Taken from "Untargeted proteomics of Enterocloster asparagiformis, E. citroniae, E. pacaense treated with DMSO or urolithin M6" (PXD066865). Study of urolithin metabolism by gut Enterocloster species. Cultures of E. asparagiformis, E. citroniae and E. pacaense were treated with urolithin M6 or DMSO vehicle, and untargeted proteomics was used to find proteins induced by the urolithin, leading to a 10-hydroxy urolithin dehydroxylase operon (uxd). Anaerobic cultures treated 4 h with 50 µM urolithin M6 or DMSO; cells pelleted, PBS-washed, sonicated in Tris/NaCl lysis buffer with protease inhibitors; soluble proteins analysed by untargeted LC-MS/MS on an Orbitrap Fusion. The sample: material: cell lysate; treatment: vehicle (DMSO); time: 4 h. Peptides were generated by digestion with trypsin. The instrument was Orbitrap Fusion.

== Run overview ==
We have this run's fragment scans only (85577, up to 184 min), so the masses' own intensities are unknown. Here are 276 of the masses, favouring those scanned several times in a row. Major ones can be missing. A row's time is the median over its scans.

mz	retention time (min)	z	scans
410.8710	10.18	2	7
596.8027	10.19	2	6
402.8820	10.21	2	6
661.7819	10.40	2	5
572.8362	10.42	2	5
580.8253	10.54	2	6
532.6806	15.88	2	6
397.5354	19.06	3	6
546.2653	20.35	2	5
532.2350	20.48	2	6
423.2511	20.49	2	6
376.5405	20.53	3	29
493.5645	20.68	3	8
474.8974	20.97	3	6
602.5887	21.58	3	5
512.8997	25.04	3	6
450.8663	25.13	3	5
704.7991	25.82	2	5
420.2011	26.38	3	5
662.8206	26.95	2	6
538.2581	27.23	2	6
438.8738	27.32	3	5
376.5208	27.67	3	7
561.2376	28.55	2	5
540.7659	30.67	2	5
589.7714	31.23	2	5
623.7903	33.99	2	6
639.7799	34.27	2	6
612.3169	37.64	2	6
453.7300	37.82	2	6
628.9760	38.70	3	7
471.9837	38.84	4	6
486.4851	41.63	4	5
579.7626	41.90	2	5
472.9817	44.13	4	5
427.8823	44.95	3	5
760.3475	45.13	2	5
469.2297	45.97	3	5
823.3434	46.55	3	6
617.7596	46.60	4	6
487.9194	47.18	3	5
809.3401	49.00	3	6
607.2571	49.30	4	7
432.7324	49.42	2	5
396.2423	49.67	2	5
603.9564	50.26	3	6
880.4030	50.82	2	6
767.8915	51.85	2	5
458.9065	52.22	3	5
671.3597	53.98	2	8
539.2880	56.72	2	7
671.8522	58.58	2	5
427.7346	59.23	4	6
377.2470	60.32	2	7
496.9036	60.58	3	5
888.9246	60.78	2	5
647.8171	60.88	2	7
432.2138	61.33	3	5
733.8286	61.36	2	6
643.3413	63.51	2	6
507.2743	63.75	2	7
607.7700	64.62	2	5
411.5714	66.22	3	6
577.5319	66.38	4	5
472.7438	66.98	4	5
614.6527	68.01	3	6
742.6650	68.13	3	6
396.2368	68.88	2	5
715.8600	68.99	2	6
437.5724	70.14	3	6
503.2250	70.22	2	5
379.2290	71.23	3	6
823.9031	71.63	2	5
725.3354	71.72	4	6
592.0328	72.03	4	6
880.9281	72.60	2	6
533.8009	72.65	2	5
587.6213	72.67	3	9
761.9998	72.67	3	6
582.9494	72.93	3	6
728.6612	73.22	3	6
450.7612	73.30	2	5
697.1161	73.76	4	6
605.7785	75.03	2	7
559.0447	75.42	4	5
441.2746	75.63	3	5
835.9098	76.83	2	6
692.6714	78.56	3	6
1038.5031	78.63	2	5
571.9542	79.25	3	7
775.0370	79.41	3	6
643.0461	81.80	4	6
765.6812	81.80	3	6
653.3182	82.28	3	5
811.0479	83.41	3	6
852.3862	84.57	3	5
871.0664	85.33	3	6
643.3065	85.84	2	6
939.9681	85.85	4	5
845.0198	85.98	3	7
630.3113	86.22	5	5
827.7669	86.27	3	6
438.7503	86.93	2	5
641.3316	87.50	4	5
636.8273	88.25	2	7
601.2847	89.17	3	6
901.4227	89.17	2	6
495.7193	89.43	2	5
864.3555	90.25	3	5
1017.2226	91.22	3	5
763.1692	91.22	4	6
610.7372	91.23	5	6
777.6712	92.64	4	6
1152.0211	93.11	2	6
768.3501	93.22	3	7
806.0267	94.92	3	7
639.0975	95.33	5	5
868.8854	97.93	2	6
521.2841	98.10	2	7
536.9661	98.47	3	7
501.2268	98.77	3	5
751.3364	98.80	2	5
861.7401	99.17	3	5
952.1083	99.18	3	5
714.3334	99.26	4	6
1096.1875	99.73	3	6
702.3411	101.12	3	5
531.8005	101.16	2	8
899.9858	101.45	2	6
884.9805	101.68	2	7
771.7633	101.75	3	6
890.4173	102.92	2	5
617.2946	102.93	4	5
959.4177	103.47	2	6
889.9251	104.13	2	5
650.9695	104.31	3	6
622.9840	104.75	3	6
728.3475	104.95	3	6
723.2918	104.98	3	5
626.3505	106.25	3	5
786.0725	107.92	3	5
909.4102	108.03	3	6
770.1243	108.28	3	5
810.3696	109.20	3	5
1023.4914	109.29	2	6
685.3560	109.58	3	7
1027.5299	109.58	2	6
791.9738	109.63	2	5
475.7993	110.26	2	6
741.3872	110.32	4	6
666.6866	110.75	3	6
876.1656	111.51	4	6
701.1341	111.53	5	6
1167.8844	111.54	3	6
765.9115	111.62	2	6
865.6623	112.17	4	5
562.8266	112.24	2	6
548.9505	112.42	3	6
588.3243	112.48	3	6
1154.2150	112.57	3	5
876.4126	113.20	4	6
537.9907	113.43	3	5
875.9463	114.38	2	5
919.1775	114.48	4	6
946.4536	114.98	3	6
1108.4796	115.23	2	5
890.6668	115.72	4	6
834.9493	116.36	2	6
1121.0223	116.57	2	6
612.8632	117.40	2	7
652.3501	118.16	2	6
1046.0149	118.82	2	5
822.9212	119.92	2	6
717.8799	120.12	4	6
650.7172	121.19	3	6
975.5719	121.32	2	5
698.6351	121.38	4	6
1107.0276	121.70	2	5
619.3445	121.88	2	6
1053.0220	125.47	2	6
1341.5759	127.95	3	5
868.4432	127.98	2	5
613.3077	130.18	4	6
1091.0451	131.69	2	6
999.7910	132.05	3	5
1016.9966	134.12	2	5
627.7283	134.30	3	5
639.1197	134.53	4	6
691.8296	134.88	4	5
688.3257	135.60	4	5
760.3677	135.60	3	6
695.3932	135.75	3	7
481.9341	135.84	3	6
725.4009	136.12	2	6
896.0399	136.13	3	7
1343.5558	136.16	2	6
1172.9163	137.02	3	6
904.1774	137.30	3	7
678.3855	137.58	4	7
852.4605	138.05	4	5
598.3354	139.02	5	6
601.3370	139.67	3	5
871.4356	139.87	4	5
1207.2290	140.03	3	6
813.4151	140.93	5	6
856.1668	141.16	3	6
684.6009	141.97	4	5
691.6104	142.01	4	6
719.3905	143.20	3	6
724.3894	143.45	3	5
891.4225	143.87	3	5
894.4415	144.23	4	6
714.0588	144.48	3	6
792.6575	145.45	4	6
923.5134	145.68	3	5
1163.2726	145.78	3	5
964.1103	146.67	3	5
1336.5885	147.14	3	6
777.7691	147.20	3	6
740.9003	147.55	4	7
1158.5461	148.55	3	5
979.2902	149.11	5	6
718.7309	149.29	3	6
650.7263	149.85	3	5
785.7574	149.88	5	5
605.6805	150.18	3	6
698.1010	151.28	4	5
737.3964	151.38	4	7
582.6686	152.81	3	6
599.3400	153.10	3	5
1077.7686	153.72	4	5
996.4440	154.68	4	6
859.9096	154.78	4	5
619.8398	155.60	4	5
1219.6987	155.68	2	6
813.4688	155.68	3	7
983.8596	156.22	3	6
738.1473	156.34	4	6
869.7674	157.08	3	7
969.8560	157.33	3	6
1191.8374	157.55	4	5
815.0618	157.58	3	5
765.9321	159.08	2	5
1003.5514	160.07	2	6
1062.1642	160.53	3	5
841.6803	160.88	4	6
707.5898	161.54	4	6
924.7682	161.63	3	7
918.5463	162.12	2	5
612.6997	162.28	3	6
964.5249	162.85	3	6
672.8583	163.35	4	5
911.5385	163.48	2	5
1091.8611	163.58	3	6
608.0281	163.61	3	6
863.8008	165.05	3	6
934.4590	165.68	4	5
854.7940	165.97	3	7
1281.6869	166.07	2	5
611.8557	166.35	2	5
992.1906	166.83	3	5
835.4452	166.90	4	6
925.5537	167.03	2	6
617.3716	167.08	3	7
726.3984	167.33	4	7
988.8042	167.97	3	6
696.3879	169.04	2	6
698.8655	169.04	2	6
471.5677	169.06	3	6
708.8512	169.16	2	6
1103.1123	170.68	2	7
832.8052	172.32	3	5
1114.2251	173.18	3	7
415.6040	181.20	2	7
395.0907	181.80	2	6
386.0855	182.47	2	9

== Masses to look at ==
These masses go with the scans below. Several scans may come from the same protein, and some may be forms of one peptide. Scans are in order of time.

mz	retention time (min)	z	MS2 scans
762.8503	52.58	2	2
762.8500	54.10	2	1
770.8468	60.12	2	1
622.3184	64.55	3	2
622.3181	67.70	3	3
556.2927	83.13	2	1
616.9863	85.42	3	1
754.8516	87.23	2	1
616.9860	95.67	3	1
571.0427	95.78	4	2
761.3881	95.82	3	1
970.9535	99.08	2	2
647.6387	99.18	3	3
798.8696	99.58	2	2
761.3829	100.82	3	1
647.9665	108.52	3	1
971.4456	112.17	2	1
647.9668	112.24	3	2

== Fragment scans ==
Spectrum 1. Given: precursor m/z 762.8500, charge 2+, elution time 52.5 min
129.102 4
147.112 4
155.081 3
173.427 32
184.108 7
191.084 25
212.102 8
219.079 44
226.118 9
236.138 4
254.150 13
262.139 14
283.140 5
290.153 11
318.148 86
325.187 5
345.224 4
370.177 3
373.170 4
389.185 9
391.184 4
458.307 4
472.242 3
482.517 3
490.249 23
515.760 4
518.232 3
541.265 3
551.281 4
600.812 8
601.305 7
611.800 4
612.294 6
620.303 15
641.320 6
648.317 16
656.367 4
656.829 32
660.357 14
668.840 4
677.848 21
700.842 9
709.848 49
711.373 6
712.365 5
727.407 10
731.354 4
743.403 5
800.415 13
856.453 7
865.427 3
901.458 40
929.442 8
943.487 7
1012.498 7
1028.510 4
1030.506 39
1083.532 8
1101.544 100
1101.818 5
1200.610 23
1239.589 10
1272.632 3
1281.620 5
Proposed peptide: M(ox)AVEETGMGIVEDK
Est. probability: 0.99
Other contenders: none close
Protein: Aldehyde-alcohol dehydrogenase (adhE, A0ABV1D561, Enterocloster hominis)
Explained peaks: 129.10 = y1-H2O, 147.11 = y1, 155.08 = b2-CH4SO, 191.08 = a2, 219.08 = b2, 254.15 = b3-CH4SO, 262.14 = y2, 290.15 = a3, 318.15 = b3, 373.17 = y3-H2O, 391.18 = y3, 472.24 = y4-H2O, 490.25 = y4, 660.36 = y6

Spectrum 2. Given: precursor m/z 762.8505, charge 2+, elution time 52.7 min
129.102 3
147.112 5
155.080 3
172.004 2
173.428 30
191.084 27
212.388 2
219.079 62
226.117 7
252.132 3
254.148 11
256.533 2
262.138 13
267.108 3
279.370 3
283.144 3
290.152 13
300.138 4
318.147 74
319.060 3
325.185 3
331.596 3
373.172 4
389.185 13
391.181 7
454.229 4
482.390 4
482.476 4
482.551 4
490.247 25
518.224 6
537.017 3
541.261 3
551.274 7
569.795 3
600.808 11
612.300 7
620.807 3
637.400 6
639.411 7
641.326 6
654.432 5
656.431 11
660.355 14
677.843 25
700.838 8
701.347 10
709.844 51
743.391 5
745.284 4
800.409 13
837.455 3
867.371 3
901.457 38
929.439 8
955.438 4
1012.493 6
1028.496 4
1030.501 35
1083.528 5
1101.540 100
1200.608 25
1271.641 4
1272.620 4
The same precursor as scan 1 and at about the same time. The peaks in common include scan 1's b2, b3, y1, y2, y3, y4 and y6.
Proposed peptide: M(ox)AVEETGMGIVEDK
Est. probability: 0.99
Other contenders: none close
Protein: Aldehyde-alcohol dehydrogenase (adhE, A0ABV1D561, Enterocloster hominis)
Explained peaks: 129.10 = y1-H2O, 147.11 = y1, 155.08 = b2-CH4SO, 191.08 = a2, 219.08 = b2, 254.15 = b3-CH4SO, 262.14 = y2, 290.15 = a3, 300.14 = b3-H2O, 318.15 = b3, 373.17 = y3-H2O, 391.18 = y3, 490.25 = y4, 660.36 = y6

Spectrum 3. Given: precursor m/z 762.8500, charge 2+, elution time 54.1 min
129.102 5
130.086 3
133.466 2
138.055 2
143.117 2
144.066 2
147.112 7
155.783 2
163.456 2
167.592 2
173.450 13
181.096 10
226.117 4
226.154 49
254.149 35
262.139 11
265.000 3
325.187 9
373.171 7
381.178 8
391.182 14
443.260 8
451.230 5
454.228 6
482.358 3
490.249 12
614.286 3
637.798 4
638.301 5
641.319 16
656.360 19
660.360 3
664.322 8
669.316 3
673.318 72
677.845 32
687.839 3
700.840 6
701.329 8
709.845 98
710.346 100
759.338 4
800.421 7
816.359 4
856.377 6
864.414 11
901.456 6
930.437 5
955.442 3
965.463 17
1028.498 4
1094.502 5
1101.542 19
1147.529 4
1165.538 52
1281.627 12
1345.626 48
The same precursor as scan 1, but 2 min later. A modification may sit on another residue here, which would move the fragments between the two sites. Recurring here: that scan's y1, y2, y3, y4 and y6.
Proposed peptide: MAVEETGM(ox)GIVEDK
Est. probability: 0.90
Other contenders: none close
Protein: Aldehyde-alcohol dehydrogenase (adhE, A0ABV1D561, Enterocloster hominis)
Explained peaks: 129.10 = y1-H2O, 130.09 = y1-NH3, 147.11 = y1, 262.14 = y2, 373.17 = y3-H2O, 391.18 = y3, 490.25 = y4, 660.36 = y6, 864.41 = y8, 965.46 = y9, 1094.50 = y10

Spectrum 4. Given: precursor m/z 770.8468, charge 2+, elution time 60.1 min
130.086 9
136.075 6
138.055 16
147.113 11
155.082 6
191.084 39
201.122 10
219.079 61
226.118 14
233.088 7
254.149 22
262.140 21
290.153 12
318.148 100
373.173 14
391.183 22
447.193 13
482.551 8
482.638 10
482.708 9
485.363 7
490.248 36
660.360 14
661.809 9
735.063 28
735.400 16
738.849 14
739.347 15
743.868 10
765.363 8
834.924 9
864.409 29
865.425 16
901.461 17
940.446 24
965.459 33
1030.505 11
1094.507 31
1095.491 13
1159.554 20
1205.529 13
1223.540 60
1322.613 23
Relative to scan 2, this peptide measures about 15.99 Da heavier. The peaks in common include scan 2's b2, b3, y1, y2, y3, y4 and y6.
Proposed peptide: M(ox)AVEETGM(ox)GIVEDK
Est. probability: 0.99
Other contenders: none close
Protein: Aldehyde-alcohol dehydrogenase (adhE, A0ABV1D561, Enterocloster hominis)
Explained peaks: 130.09 = y1-NH3, 147.11 = y1, 155.08 = b2-CH4SO, 191.08 = a2, 219.08 = b2, 254.15 = b3-CH4SO, 262.14 = y2, 290.15 = a3, 318.15 = b3, 373.17 = y3-H2O, 391.18 = y3, 447.19 = b4, 490.25 = y4, 660.36 = y6, 661.81 = y12²⁺, 738.85 = precursor-CH4SO²⁺, 739.35 = precursor-CH4SO²⁺ isotope, 864.41 = y8, 901.46 = y9-CH4SO, 965.46 = y9, 1030.51 = y10-CH4SO, 1094.51 = y10, 1159.55 = y11-CH4SO, 1205.53 = y11-H2O, 1223.54 = y11, 1322.61 = y12

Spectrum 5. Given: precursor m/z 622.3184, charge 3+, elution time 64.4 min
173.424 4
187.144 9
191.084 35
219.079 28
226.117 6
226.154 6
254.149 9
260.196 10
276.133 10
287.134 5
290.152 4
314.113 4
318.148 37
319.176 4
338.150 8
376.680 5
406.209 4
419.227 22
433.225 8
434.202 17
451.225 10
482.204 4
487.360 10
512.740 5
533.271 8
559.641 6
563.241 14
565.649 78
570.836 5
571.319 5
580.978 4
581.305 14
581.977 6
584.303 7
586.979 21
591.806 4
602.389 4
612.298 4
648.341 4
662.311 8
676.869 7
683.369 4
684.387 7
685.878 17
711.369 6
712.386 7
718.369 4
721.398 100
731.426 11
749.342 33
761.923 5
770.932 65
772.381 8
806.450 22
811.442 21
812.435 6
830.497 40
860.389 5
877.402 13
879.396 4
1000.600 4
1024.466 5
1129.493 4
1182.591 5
Against scan 2, the neutral mass is about 340.25 Da heavier. Recurring here: that scan's b2 and b3. Shifted by that mass: that scan's y1 to 487.36 (y4 here), y2 to 602.39 (y5 here), y3 to 731.43 (y6 here), y4 to 830.50 (y7 here), y6 to 1000.60 (y9 here).
Proposed peptide: M(ox)AVEETGMGIVEDKVIK
Est. probability: 0.98
Other contenders: none close
Protein: Aldehyde-alcohol dehydrogenase (adhE, A0ABV1D561, Enterocloster hominis)
Explained peaks: 191.08 = a2, 219.08 = b2, 254.15 = b3-CH4SO, 260.20 = y2, 290.15 = a3, 318.15 = b3, 487.36 = y4, 602.39 = y5, 731.43 = y6, 830.50 = y7, 1000.60 = y9

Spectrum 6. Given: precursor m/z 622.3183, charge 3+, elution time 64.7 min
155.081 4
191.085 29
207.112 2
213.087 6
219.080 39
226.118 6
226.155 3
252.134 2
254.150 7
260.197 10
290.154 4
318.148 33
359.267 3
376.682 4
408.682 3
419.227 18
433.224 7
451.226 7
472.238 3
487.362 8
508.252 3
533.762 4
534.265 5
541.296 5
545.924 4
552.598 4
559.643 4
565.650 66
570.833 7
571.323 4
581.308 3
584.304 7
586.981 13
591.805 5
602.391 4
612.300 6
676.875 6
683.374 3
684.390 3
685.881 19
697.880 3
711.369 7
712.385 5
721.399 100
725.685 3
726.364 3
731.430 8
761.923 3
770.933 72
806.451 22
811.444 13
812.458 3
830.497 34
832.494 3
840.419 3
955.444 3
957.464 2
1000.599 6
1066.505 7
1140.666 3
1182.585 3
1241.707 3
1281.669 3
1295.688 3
The same precursor as scan 5 and at about the same time. Recurring here: that scan's b2, b3, y2, y4, y5, y6, y7 and y9.
Proposed peptide: M(ox)AVEETGMGIVEDKVIK
Est. probability: 0.99
Other contenders: none close
Protein: Aldehyde-alcohol dehydrogenase (adhE, A0ABV1D561, Enterocloster hominis)
Explained peaks: 155.08 = b2-CH4SO, 191.09 = a2, 219.08 = b2, 254.15 = b3-CH4SO, 260.20 = y2, 290.15 = a3, 318.15 = b3, 359.27 = y3, 472.24 = internal VEDK, 487.36 = y4, 602.39 = y5, 731.43 = y6, 830.50 = y7, 1000.60 = y9

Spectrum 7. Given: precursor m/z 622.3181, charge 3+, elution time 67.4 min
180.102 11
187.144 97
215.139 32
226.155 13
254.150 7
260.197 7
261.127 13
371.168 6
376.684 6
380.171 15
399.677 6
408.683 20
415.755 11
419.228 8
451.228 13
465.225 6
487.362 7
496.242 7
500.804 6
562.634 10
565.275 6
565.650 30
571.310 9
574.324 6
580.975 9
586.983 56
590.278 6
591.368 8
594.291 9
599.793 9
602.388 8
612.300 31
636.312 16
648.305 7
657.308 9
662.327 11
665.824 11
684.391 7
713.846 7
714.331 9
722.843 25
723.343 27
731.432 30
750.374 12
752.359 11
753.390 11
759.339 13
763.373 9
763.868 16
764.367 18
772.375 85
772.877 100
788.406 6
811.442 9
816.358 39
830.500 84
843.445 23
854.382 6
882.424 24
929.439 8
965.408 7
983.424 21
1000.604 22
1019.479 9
The same precursor as scan 6, but 3 min later. A modification may sit on another residue here, which would move the fragments between the two sites. Recurring here: that scan's y2, y4, y5, y6, y7 and y9.
Proposed peptide: MAVEETGM(ox)GIVEDKVIK
Est. probability: 0.85
Other contenders: none close
Protein: Aldehyde-alcohol dehydrogenase (adhE, A0ABV1D561, Enterocloster hominis)
Explained peaks: 260.20 = y2, 415.76 = y7²⁺, 487.36 = y4, 500.80 = y9²⁺, 574.32 = y10²⁺, 602.39 = y5, 731.43 = y6, 830.50 = y7, 1000.60 = y9

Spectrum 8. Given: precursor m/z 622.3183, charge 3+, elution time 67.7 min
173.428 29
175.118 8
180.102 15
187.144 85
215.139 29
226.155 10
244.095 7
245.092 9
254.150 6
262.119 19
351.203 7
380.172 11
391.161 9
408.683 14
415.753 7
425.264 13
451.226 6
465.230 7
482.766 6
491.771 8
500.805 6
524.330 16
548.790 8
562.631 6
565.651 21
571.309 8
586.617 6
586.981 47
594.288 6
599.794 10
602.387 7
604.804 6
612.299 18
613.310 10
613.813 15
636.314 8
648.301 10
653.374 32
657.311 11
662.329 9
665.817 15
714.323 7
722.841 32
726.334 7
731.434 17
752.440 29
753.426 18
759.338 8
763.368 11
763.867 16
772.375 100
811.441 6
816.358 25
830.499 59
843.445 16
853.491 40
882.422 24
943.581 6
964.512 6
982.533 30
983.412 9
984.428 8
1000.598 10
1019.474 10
The same precursor as scan 6, but 3 min later. A modification may sit on another residue here, which would move the fragments between the two sites. Recurring here: scan 6's y5, y6, y7 and y9.
Proposed peptide: MAVEETGM(ox)GIVEDKVIK
Est. probability: 0.75
Other contenders: M(ox)AVEETGMGIVEDKVIK, probability 0.15
These differ only in where the modification sits.
Protein: Aldehyde-alcohol dehydrogenase (adhE, A0ABV1D561, Enterocloster hominis)
Explained peaks for the leading candidate: 415.75 = y7²⁺, 500.81 = y9²⁺, 602.39 = y5, 731.43 = y6, 830.50 = y7, 943.58 = y8, 1000.60 = y9

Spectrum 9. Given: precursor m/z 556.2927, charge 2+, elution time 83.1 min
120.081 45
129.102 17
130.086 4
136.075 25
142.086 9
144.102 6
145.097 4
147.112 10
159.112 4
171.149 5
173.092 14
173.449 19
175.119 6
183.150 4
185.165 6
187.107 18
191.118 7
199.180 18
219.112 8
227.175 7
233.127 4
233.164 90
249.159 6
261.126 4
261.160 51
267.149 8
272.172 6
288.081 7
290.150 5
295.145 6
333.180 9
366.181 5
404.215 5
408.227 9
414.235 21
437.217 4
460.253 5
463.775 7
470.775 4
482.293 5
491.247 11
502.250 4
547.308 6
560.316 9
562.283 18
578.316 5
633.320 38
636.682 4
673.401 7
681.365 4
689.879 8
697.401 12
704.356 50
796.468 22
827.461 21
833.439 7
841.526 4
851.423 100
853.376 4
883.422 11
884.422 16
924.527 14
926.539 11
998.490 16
Proposed peptide: IFFAAASAADK
Est. probability: 0.99
Other contenders: none close
Protein: Aldehyde-alcohol dehydrogenase (adhE, A0ABV1D561, Enterocloster hominis)
Explained peaks: 120.08 = Imm-F, 129.10 = y1-H2O, 130.09 = y1-NH3, 147.11 = y1, 191.12 = internal FA-CO, 219.11 = internal FA, 233.16 = a2, 261.16 = b2, 267.15 = internal FF-CO, 290.15 = internal FAA, 295.15 = internal FF, 333.18 = y3, 366.18 = internal FFA, 404.22 = y4, 408.23 = b3, 437.22 = internal FFAA, 491.25 = y5, 562.28 = y6, 633.32 = y7, 704.36 = y8, 851.42 = y9, 998.49 = y10

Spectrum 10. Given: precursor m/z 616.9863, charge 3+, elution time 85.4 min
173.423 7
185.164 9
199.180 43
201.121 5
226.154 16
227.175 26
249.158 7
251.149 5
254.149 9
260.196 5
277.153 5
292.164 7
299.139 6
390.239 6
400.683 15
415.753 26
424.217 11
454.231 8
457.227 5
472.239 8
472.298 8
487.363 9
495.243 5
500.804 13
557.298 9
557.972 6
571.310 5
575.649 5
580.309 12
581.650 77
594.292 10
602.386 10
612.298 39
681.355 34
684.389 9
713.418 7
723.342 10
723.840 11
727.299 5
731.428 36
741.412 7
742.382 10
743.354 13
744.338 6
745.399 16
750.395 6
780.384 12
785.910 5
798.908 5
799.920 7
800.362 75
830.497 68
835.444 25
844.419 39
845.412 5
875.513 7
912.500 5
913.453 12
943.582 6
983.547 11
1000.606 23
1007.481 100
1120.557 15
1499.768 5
Compared with scan 7, the neutral mass is about 16.00 Da lighter. Recurring here: that scan's y2, y4, y5, y6, y7, y7²⁺, y9 and y9²⁺.
Proposed peptide: MAVEETGMGIVEDKVIK
Est. probability: 0.90
Other contenders: none close
Protein: Aldehyde-alcohol dehydrogenase (adhE, A0ABV1D561, Enterocloster hominis)
Explained peaks: 260.20 = y2, 415.75 = y7²⁺, 457.23 = internal IVED, 472.24 = internal VEDK, 472.30 = y8²⁺, 487.36 = y4, 500.80 = y9²⁺, 602.39 = y5, 713.42 = y6-H2O, 731.43 = y6, 830.50 = y7, 943.58 = y8, 1000.61 = y9
Probable second peptide in the scan: ILYYTGVNYK [z=2] - 227.18 = b2, 390.24 = b3, 424.22 = y3, 580.31 = y5, 681.36 = y6, 844.42 = y7, 1007.48 = y8

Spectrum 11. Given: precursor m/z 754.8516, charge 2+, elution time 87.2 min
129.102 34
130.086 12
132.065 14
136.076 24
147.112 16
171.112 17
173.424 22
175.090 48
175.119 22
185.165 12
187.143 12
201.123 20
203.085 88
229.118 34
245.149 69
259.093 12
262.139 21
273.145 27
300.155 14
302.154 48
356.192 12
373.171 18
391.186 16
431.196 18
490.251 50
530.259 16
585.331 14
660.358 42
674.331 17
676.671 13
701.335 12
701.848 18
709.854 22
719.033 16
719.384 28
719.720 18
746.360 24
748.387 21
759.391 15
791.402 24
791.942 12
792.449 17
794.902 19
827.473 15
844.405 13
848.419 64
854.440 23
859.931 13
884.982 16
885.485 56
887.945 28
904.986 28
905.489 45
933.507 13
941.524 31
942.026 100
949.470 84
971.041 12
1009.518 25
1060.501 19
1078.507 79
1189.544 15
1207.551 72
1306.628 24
Against scan 1, the neutral mass is about 16.00 Da lighter. Recurring here: scan 1's y1, y2, y3, y4 and y6. Moved by the same mass: scan 1's b2 to 203.09, b3 to 302.15.
Proposed peptide: MAVEETGMGIVEDK
Est. probability: 0.99
Other contenders: none close
Protein: Aldehyde-alcohol dehydrogenase (adhE, A0ABV1D561, Enterocloster hominis)
Explained peaks: 129.10 = y1-H2O, 130.09 = y1-NH3, 147.11 = y1, 171.11 = internal AV, 175.09 = a2, 201.12 = internal VE-CO, 203.09 = b2, 229.12 = internal VE, 259.09 = internal EE, 262.14 = y2, 300.16 = internal AVE, 302.15 = b3, 373.17 = y3-H2O, 391.19 = y3, 431.20 = b4, 490.25 = y4, 585.33 = y5-H2O, 660.36 = y6, 791.40 = y7, 848.42 = y8, 949.47 = y9, 1060.50 = y10-H2O, 1078.51 = y10, 1189.54 = y11-H2O, 1207.55 = y11, 1306.63 = y12

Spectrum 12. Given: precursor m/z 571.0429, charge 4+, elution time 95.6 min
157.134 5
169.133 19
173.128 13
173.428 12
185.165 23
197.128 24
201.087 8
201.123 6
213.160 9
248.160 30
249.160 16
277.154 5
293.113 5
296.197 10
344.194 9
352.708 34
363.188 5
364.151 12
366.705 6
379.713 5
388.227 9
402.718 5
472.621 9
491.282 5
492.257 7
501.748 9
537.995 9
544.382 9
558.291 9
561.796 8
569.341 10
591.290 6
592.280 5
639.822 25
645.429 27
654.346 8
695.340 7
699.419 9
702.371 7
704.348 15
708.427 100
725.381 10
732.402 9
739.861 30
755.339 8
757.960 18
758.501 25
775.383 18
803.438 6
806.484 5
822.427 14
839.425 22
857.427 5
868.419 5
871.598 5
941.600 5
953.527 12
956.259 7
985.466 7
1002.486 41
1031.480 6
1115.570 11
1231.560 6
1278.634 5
Proposed peptide: VIKNNYAAEYIYNAYKDTK
Est. probability: 0.99
Other contenders: none close
Protein: Aldehyde-alcohol dehydrogenase (adhE, A0ABV1D561, Enterocloster hominis)
Explained peaks: 185.17 = a2, 213.16 = b2, 248.16 = y2, 363.19 = y3, 364.15 = internal AEY, 366.71 = b6²⁺, 491.28 = y4, 501.75 = y8²⁺, 558.29 = y9²⁺, 569.34 = b5, 639.82 = y10²⁺, 654.35 = y5, 695.34 = y11-H2O²⁺, 704.35 = y11²⁺, 725.38 = y6, 732.40 = b6, 739.86 = y12²⁺, 775.38 = y13²⁺, 803.44 = b7, 839.43 = y7, 985.47 = y8-NH3, 1002.49 = y8, 1115.57 = y9, 1278.63 = y10
Probable second peptide in the scan: VPVPTGSTTILTAVVKK [z=3] - 197.13 = b2, 296.20 = b3, 544.38 = y5, 645.43 = y6, 871.60 = y8, 953.53 = b10

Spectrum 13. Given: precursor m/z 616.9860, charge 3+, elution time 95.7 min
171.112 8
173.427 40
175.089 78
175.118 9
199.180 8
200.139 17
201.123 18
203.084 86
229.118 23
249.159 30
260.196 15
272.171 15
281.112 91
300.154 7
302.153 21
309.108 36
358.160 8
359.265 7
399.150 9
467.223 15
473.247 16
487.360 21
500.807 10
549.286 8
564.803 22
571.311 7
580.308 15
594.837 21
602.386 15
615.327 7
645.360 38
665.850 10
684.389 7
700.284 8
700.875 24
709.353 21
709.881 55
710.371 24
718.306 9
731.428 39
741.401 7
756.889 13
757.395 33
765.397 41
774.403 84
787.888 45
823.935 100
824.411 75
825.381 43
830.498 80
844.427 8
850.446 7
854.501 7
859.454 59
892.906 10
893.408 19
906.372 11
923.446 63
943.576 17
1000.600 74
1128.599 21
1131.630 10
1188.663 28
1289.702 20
The same precursor as scan 10, but 10 min later. Shared peaks include scan 10's y2, y4, y5, y6, y7, y8, y9 and y9²⁺.
Proposed peptide: MAVEETGMGIVEDKVIK
Est. probability: 0.99
Other contenders: none close
Protein: Aldehyde-alcohol dehydrogenase (adhE, A0ABV1D561, Enterocloster hominis)
Explained peaks: 171.11 = internal AV, 175.09 = a2, 201.12 = internal VE-CO, 203.08 = b2, 229.12 = internal VE, 260.20 = y2, 300.15 = internal AVE, 302.15 = b3, 358.16 = internal VEE, 359.27 = y3, 487.36 = y4, 500.81 = y9²⁺, 594.84 = y11²⁺, 602.39 = y5, 645.36 = y12²⁺, 700.88 = y13-H2O²⁺, 709.88 = y13²⁺, 718.31 = b7, 731.43 = y6, 765.40 = y14-H2O²⁺, 774.40 = y14²⁺, 823.94 = y15²⁺, 830.50 = y7, 850.45 = y16-H2O²⁺, 859.45 = y16²⁺, 906.37 = b9, 943.58 = y8, 1000.60 = y9, 1131.63 = y10, 1188.66 = y11, 1289.70 = y12

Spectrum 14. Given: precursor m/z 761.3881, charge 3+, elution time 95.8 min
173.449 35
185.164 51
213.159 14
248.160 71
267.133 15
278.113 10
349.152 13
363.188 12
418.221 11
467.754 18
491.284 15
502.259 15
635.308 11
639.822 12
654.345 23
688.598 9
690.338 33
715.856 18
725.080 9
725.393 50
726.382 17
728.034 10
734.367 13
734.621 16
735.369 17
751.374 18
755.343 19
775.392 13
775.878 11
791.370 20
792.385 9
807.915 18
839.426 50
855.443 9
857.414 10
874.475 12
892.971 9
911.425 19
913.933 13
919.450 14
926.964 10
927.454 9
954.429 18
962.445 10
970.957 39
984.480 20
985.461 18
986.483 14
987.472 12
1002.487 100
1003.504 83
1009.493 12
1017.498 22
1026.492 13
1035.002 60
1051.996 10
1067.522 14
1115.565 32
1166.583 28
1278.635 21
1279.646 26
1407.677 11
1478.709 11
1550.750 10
Proposed peptide: VIKNNYAAEYIYNAYKDTK with an M+1 precursor
Est. probability: 0.99
Other contenders: none close
Protein: Aldehyde-alcohol dehydrogenase (adhE, A0ABV1D561, Enterocloster hominis)
Explained peaks: 185.16 = a2, 213.16 = b2, 248.16 = y2, 278.11 = internal NY, 349.15 = internal NYA, 363.19 = y3, 491.28 = y4, 502.26 = b9²⁺, 639.82 = y10²⁺, 654.35 = y5, 690.34 = y17³⁺, 725.39 = y6, 728.03 = y18³⁺, 775.39 = y13²⁺, 839.43 = y7, 874.48 = b8, 913.93 = y15²⁺, 962.45 = y16-NH3²⁺, 970.96 = y16²⁺, 984.48 = y8-H2O, 985.46 = y8-NH3, 986.48 = b9-NH3, 1002.49 = y8, 1003.50 = b9, 1017.50 = b17²⁺, 1026.49 = y17-NH3²⁺, 1035.00 = y17²⁺, 1115.57 = y9, 1166.58 = b10, 1278.64 = y10, 1279.65 = y10 isotope, 1407.68 = y11, 1478.71 = y12

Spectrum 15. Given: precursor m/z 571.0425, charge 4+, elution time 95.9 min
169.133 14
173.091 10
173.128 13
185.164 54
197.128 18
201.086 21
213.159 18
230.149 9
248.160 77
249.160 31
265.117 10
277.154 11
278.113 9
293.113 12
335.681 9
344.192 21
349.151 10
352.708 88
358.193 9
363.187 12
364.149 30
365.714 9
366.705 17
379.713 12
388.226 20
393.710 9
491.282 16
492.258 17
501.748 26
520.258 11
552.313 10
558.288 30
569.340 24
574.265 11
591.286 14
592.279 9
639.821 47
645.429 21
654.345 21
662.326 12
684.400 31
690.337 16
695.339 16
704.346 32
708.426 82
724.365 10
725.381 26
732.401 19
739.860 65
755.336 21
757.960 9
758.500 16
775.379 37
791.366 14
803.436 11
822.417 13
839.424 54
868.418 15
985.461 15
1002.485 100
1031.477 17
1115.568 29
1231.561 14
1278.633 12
The same precursor as scan 12 and at about the same time. Recurring here: scan 12's y8²⁺, y9, y9²⁺, y10, y10²⁺, y11²⁺, y12²⁺ and y13²⁺.
Proposed peptide: VIKNNYAAEYIYNAYKDTK
Est. probability: 0.99
Other contenders: none close
Protein: Aldehyde-alcohol dehydrogenase (adhE, A0ABV1D561, Enterocloster hominis)
Explained peaks: 173.09 = y3-H2O²⁺, 185.16 = a2, 201.09 = internal AE, 213.16 = b2, 230.15 = y2-H2O, 248.16 = y2, 249.16 = internal YI-CO, 265.12 = internal EY-CO, 277.15 = internal YI, 278.11 = internal NY, 293.11 = internal EY, 349.15 = internal NYA, 358.19 = b6-NH3²⁺, 363.19 = y3, 364.15 = internal AEY, 366.71 = b6²⁺, 393.71 = b7-NH3²⁺, 491.28 = y4, 501.75 = y8²⁺, 552.31 = b5-NH3, 558.29 = y9²⁺, 569.34 = b5, 639.82 = y10²⁺, 654.35 = y5, 690.34 = y17³⁺, 695.34 = y11-H2O²⁺, 704.35 = y11²⁺, 725.38 = y6, 732.40 = b6, 739.86 = y12²⁺, 775.38 = y13²⁺, 803.44 = b7, 839.42 = y7, 985.46 = y8-NH3, 1002.49 = y8, 1115.57 = y9, 1278.63 = y10

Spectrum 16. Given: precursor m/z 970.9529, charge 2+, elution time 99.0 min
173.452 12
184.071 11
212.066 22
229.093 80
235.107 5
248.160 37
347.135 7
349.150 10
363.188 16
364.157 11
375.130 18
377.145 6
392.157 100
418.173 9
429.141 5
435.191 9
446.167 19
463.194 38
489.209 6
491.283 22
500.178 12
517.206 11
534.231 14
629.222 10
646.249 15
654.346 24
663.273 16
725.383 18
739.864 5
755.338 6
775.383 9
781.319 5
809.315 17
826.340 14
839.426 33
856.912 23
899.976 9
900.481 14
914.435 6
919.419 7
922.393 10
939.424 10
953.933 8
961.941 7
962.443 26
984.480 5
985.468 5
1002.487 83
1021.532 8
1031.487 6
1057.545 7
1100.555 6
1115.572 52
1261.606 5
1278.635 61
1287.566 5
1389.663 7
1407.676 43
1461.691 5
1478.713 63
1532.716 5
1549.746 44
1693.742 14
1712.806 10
Compared with scan 15, the neutral mass is about 340.25 Da lighter. Shared peaks include that scan's y5, y6, y7, y8, y9, y10, y12²⁺ and y13²⁺. Shifted by that mass: that scan's b5 to 229.09 (b2 here), b6 to 392.16 (b3 here), b7 to 463.19 (b4 here).
Proposed peptide: NNYAAEYIYNAYKDTK
Est. probability: 0.99
Other contenders: none close
Protein: Aldehyde-alcohol dehydrogenase (adhE, A0ABV1D561, Enterocloster hominis)
Explained peaks: 212.07 = b2-NH3, 229.09 = b2, 235.11 = internal YA, 248.16 = y2, 349.15 = internal NYA, 363.19 = y3, 364.16 = a3, 375.13 = b3-NH3, 392.16 = b3, 446.17 = b4-NH3, 463.19 = b4, 491.28 = y4, 517.21 = b5-NH3, 534.23 = b5, 646.25 = b6-NH3, 654.35 = y5, 663.27 = b6, 725.38 = y6, 739.86 = y12²⁺, 775.38 = y13²⁺, 809.32 = b7-NH3, 826.34 = b7, 839.43 = y7, 856.91 = y14²⁺, 922.39 = b8-NH3, 939.42 = b8, 961.94 = precursor-H2O²⁺, 962.44 = precursor-NH3²⁺, 984.48 = y8-H2O, 985.47 = y8-NH3, 1002.49 = y8, 1115.57 = y9, 1261.61 = y10-NH3, 1278.64 = y10, 1287.57 = b11, 1389.66 = y11-H2O, 1407.68 = y11, 1461.69 = y12-NH3, 1478.71 = y12, 1532.72 = y13-NH3, 1549.75 = y13, 1693.74 = b14, 1712.81 = y14

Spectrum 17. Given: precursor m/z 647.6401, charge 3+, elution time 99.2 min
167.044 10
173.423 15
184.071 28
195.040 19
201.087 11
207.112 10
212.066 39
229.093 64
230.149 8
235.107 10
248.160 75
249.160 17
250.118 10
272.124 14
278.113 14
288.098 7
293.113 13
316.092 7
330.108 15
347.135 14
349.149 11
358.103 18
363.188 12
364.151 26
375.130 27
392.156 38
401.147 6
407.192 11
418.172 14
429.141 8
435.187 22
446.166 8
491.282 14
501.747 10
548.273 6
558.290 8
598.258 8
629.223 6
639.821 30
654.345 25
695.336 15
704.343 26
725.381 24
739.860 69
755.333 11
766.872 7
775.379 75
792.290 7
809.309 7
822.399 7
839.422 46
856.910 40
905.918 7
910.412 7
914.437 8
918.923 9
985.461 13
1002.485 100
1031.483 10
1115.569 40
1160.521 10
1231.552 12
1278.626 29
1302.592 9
Same neutral mass as scan 16, in a different charge state and at about the same time. Recurring here: that scan's y6, y7, y8, y9, y10, y12²⁺, y13²⁺ and y14²⁺.
Proposed peptide: NNYAAEYIYNAYKDTK
Est. probability: 0.99
Other contenders: none close
Protein: Aldehyde-alcohol dehydrogenase (adhE, A0ABV1D561, Enterocloster hominis)
Explained peaks: 201.09 = internal AE, 207.11 = internal YA-CO, 212.07 = b2-NH3, 229.09 = b2, 230.15 = y2-H2O, 235.11 = internal YA, 248.16 = y2, 250.12 = internal NY-CO, 272.12 = internal AAE, 278.11 = internal NY, 293.11 = internal EY, 349.15 = internal NYA, 363.19 = y3, 364.15 = internal AEY, 375.13 = b3-NH3, 392.16 = b3, 407.19 = internal YKD, 435.19 = internal YAAE, 446.17 = b4-NH3, 491.28 = y4, 501.75 = y8²⁺, 558.29 = y9²⁺, 639.82 = y10²⁺, 654.35 = y5, 695.34 = y11-H2O²⁺, 704.34 = y11²⁺, 725.38 = y6, 739.86 = y12²⁺, 766.87 = y13-NH3²⁺, 775.38 = y13²⁺, 809.31 = b7-NH3, 822.40 = y7-NH3, 839.42 = y7, 856.91 = y14²⁺, 985.46 = y8-NH3, 1002.49 = y8, 1115.57 = y9, 1278.63 = y10

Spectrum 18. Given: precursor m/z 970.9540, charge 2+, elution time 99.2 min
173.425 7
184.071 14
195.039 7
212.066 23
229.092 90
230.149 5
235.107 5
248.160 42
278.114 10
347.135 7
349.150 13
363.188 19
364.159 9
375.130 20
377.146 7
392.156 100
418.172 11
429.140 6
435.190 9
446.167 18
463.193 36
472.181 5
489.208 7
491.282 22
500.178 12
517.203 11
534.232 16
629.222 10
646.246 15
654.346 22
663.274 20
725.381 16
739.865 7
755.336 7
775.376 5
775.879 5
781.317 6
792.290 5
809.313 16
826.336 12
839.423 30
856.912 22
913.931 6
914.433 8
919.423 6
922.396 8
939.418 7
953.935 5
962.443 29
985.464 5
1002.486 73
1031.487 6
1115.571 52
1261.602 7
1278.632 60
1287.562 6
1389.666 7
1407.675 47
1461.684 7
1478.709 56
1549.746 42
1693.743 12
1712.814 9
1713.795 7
The same precursor as scan 16 and at about the same time. Recurring here: scan 16's y10, y11, y12, y12²⁺, y13, y13²⁺, y14 and y14²⁺.
Proposed peptide: NNYAAEYIYNAYKDTK
Est. probability: 0.99
Other contenders: none close
Protein: Aldehyde-alcohol dehydrogenase (adhE, A0ABV1D561, Enterocloster hominis)
Explained peaks: 212.07 = b2-NH3, 229.09 = b2, 230.15 = y2-H2O, 235.11 = internal YA, 248.16 = y2, 278.11 = internal NY, 349.15 = internal NYA, 363.19 = y3, 364.16 = a3, 375.13 = b3-NH3, 392.16 = b3, 435.19 = internal YAAE, 446.17 = b4-NH3, 463.19 = b4, 491.28 = y4, 517.20 = b5-NH3, 534.23 = b5, 646.25 = b6-NH3, 654.35 = y5, 663.27 = b6, 725.38 = y6, 739.87 = y12²⁺, 775.38 = y13²⁺, 775.88 = y13²⁺ isotope, 809.31 = b7-NH3, 826.34 = b7, 839.42 = y7, 856.91 = y14²⁺, 913.93 = y15²⁺, 914.43 = y15²⁺ isotope, 922.40 = b8-NH3, 939.42 = b8, 962.44 = precursor-NH3²⁺, 985.46 = y8-NH3, 1002.49 = y8, 1115.57 = y9, 1261.60 = y10-NH3, 1278.63 = y10, 1287.56 = b11, 1389.67 = y11-H2O, 1407.68 = y11, 1461.68 = y12-NH3, 1478.71 = y12, 1549.75 = y13, 1693.74 = b14, 1712.81 = y14

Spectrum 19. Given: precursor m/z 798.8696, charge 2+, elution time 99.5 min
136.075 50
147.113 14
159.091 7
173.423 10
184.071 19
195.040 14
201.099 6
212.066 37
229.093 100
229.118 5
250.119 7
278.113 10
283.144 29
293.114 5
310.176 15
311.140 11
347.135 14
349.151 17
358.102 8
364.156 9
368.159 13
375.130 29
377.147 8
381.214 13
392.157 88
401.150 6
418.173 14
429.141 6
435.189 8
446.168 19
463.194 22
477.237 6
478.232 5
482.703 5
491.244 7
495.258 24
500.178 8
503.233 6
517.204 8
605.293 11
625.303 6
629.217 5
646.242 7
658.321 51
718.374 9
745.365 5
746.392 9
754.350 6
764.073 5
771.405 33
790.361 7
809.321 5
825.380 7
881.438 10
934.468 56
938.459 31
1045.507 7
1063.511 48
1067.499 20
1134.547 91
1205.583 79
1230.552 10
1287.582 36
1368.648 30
Relative to scan 16, this peptide measures about 344.17 Da lighter. Shared peaks include that scan's b2, b3 and b4. Moved by the same mass: that scan's y4 to 147.11 (y1 here), y5 to 310.18 (y2 here), y6 to 381.21 (y3 here), y7 to 495.26 (y4 here), y8 to 658.32 (y5 here).
Proposed peptide: NNYAAEYIYNAYK
Est. probability: 0.99
Other contenders: none close
Protein: Aldehyde-alcohol dehydrogenase (adhE, A0ABV1D561, Enterocloster hominis)
Explained peaks: 136.08 = Imm-Y, 147.11 = y1, 201.10 = a2, 212.07 = b2-NH3, 229.09 = b2, 250.12 = internal NY-CO, 278.11 = internal NY, 293.11 = internal EY, 310.18 = y2, 349.15 = internal NYA, 375.13 = b3-NH3, 381.21 = y3, 392.16 = b3, 435.19 = internal YAAE, 446.17 = b4-NH3, 463.19 = b4, 477.24 = internal AEYI, 478.23 = y4-NH3, 495.26 = y4, 517.20 = b5-NH3, 646.24 = b6-NH3, 658.32 = y5, 771.41 = y6, 790.36 = precursor-NH3²⁺, 934.47 = y7, 1045.51 = y8-H2O, 1063.51 = y8, 1134.55 = y9, 1205.58 = y10, 1368.65 = y11

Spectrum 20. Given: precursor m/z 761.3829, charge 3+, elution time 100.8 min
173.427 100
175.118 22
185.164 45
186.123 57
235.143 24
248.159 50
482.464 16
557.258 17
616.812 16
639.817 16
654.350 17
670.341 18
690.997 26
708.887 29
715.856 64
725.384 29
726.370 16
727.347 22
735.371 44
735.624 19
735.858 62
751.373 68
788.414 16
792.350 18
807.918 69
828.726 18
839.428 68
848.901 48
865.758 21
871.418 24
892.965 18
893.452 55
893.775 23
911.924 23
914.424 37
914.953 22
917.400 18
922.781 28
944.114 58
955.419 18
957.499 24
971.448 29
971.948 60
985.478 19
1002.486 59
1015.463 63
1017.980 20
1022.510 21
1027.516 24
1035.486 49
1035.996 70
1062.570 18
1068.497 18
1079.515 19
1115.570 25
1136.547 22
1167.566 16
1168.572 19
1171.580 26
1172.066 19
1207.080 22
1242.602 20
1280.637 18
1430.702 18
Relative to scan 12, the neutral mass is about 0.98 Da heavier. Shared peaks include that scan's y2, y5, y6, y7, y8, y9 and y10²⁺.
Proposed peptide: VIKNN(deam)YAAEYIYNAYKDTK
Est. probability: 0.80
Other contenders: VIKN(deam)NYAAEYIYNAYKDTK, probability 0.10
These differ only in where the modification sits.
Protein: Aldehyde-alcohol dehydrogenase (adhE, A0ABV1D561, Enterocloster hominis)
Explained peaks for the leading candidate: 185.16 = a2, 248.16 = y2, 639.82 = y10²⁺, 654.35 = y5, 725.38 = y6, 839.43 = y7, 914.42 = y15²⁺, 971.45 = y16²⁺, 971.95 = y16²⁺ isotope, 985.48 = y8-NH3, 1002.49 = y8, 1017.98 = b17²⁺, 1035.49 = y17²⁺, 1036.00 = y17²⁺ isotope, 1068.50 = b18²⁺, 1115.57 = y9, 1167.57 = b10, 1168.57 = b10 isotope, 1280.64 = b11

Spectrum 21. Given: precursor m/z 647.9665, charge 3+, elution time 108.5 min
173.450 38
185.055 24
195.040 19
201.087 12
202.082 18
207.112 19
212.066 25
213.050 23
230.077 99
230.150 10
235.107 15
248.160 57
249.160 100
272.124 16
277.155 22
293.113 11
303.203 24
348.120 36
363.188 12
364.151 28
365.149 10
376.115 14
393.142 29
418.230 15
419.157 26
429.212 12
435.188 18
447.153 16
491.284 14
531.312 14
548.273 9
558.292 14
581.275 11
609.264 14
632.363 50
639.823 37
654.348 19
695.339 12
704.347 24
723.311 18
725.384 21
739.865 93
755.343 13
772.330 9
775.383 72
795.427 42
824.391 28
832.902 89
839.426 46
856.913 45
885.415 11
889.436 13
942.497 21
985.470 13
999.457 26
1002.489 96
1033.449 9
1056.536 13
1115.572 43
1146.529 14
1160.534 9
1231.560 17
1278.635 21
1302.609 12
Compared with scan 17, this peptide measures about 0.98 Da heavier. The peaks in common include that scan's y9, y9²⁺, y10, y10²⁺, y11²⁺, y12²⁺, y13²⁺ and y14²⁺. Shifted by that mass: that scan's b2 to 230.08, b3 to 393.14.
Proposed peptide: NN(deam)YAAEYIYNAYKDTK
Est. probability: 0.75
Other contenders: N(deam)NYAAEYIYNAYKDTK, probability 0.25
These differ only in where the modification sits.
Protein: Aldehyde-alcohol dehydrogenase (adhE, A0ABV1D561, Enterocloster hominis)
Explained peaks for the leading candidate: 201.09 = internal AE, 202.08 = a2, 207.11 = internal YA-CO, 212.07 = b2-H2O, 213.05 = b2-NH3, 230.08 = b2, 230.15 = y2-H2O, 235.11 = internal YA, 248.16 = y2, 249.16 = internal YI-CO, 272.12 = internal AAE, 277.16 = internal YI, 293.11 = internal EY, 363.19 = y3, 364.15 = internal AEY, 365.15 = a3, 376.12 = b3-NH3, 393.14 = b3, 435.19 = internal YAAE, 447.15 = b4-NH3, 491.28 = y4, 558.29 = y9²⁺, 639.82 = y10²⁺, 654.35 = y5, 695.34 = y11-H2O²⁺, 704.35 = y11²⁺, 725.38 = y6, 739.87 = y12²⁺, 775.38 = y13²⁺, 839.43 = y7, 856.91 = y14²⁺, 985.47 = y8-NH3, 1002.49 = y8, 1115.57 = y9, 1278.64 = y10

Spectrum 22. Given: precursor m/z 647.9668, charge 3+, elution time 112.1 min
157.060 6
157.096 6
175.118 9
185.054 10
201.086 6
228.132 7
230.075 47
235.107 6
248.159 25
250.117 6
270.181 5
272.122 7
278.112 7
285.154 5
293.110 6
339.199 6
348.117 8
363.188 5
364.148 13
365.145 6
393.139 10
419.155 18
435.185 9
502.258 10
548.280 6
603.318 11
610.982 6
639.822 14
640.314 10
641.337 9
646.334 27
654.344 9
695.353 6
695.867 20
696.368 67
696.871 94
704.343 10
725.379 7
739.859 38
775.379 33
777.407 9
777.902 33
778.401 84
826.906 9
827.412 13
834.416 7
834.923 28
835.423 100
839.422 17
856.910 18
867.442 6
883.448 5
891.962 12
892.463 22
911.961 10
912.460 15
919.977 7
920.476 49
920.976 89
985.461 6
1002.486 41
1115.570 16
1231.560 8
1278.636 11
Compared with scan 17, the neutral mass is about 0.98 Da heavier. The peaks in common include that scan's y8, y9, y10, y10²⁺, y11²⁺, y12²⁺, y13²⁺ and y14²⁺. Moved by the same mass: scan 17's b2 to 230.08, b3 to 393.14.
Proposed peptide: NN(deam)YAAEYIYNAYKDTK
Est. probability: 0.70
Other contenders: N(deam)NYAAEYIYNAYKDTK, probability 0.30
These differ only in where the modification sits.
Protein: Aldehyde-alcohol dehydrogenase (adhE, A0ABV1D561, Enterocloster hominis)
Explained peaks for the leading candidate: 230.08 = b2, 248.16 = y2, 272.12 = internal AAE, 363.19 = y3, 364.15 = internal AEY, 365.15 = a3, 393.14 = b3, 435.19 = internal YAAE, 639.82 = y10²⁺, 654.34 = y5, 704.34 = y11²⁺, 725.38 = y6, 739.86 = y12²⁺, 775.38 = y13²⁺, 839.42 = y7, 856.91 = y14²⁺, 985.46 = y8-NH3, 1002.49 = y8, 1115.57 = y9, 1278.64 = y10

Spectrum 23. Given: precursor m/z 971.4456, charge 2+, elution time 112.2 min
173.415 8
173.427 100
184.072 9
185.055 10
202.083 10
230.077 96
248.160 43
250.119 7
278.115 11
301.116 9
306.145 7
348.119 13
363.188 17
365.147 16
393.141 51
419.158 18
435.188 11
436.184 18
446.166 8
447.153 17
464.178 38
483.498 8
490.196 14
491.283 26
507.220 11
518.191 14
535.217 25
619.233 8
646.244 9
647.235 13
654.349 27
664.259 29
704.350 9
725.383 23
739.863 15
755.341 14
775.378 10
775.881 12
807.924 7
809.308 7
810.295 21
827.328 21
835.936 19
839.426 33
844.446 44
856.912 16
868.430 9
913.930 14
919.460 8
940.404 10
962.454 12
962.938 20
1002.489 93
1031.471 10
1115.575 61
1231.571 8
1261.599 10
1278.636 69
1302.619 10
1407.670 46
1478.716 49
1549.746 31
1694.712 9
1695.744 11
Against scan 17, this peptide measures about 0.98 Da heavier. Shared peaks include that scan's y7, y8, y9, y10, y11²⁺, y12²⁺, y13²⁺ and y14²⁺. Moved by the same mass: scan 17's b2 to 230.08, b3 to 393.14.
Proposed peptide: N(deam)NYAAEYIYNAYKDTK
Est. probability: 0.65
Other contenders: NN(deam)YAAEYIYNAYKDTK, probability 0.35
These differ only in where the modification sits.
Protein: Aldehyde-alcohol dehydrogenase (adhE, A0ABV1D561, Enterocloster hominis)
Explained peaks for the leading candidate: 202.08 = a2, 230.08 = b2, 248.16 = y2, 250.12 = internal NY-CO, 278.12 = internal NY, 306.15 = internal YAA, 363.19 = y3, 365.15 = a3, 393.14 = b3, 435.19 = internal YAAE, 436.18 = a4, 446.17 = b4-H2O, 447.15 = b4-NH3, 464.18 = b4, 491.28 = y4, 507.22 = a5, 518.19 = b5-NH3, 535.22 = b5, 646.24 = b6-H2O, 647.24 = b6-NH3, 654.35 = y5, 664.26 = b6, 704.35 = y11²⁺, 725.38 = y6, 739.86 = y12²⁺, 775.38 = y13²⁺, 775.88 = y13²⁺ isotope, 809.31 = b7-H2O, 810.30 = b7-NH3, 827.33 = b7, 839.43 = y7, 856.91 = y14²⁺, 913.93 = y15²⁺, 940.40 = b8, 962.94 = precursor-NH3²⁺, 1002.49 = y8, 1115.58 = y9, 1261.60 = y10-NH3, 1278.64 = y10, 1407.67 = y11, 1478.72 = y12, 1549.75 = y13

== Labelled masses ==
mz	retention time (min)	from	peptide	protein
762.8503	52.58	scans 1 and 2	M(ox)AVEETGMGIVEDK	adhE
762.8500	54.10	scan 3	MAVEETGM(ox)GIVEDK	adhE
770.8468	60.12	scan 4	M(ox)AVEETGM(ox)GIVEDK	adhE
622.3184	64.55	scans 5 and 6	M(ox)AVEETGMGIVEDKVIK	adhE
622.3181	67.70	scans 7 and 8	MAVEETGM(ox)GIVEDKVIK	adhE
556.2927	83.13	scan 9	IFFAAASAADK	adhE
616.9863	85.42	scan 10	MAVEETGMGIVEDKVIK	adhE
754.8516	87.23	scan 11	MAVEETGMGIVEDK	adhE
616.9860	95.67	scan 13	MAVEETGMGIVEDKVIK	adhE
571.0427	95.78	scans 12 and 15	VIKNNYAAEYIYNAYKDTK	adhE
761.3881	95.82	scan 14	VIKNNYAAEYIYNAYKDTK with an M+1 precursor	adhE
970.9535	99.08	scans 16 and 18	NNYAAEYIYNAYKDTK	adhE
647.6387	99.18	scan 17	NNYAAEYIYNAYKDTK	adhE
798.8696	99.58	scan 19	NNYAAEYIYNAYK	adhE
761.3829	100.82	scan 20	VIKNN(deam)YAAEYIYNAYKDTK (site uncertain)	adhE
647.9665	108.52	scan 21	NN(deam)YAAEYIYNAYKDTK (site uncertain)	adhE
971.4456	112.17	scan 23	N(deam)NYAAEYIYNAYKDTK (site uncertain)	adhE
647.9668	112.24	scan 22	NN(deam)YAAEYIYNAYKDTK (site uncertain)	adhE

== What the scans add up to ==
- Scans 1, 2, 3, 4, 5, 6, 7, 8, 9, 10, 11, 12, 13, 14, 15, 16, 17, 18, 19, 20, 21, 22 and 23: 6 peptides of Aldehyde-alcohol dehydrogenase (adhE, A0ABV1D561, Enterocloster hominis). These scans cover residues 44-54 and 62-94 of its 870 residues.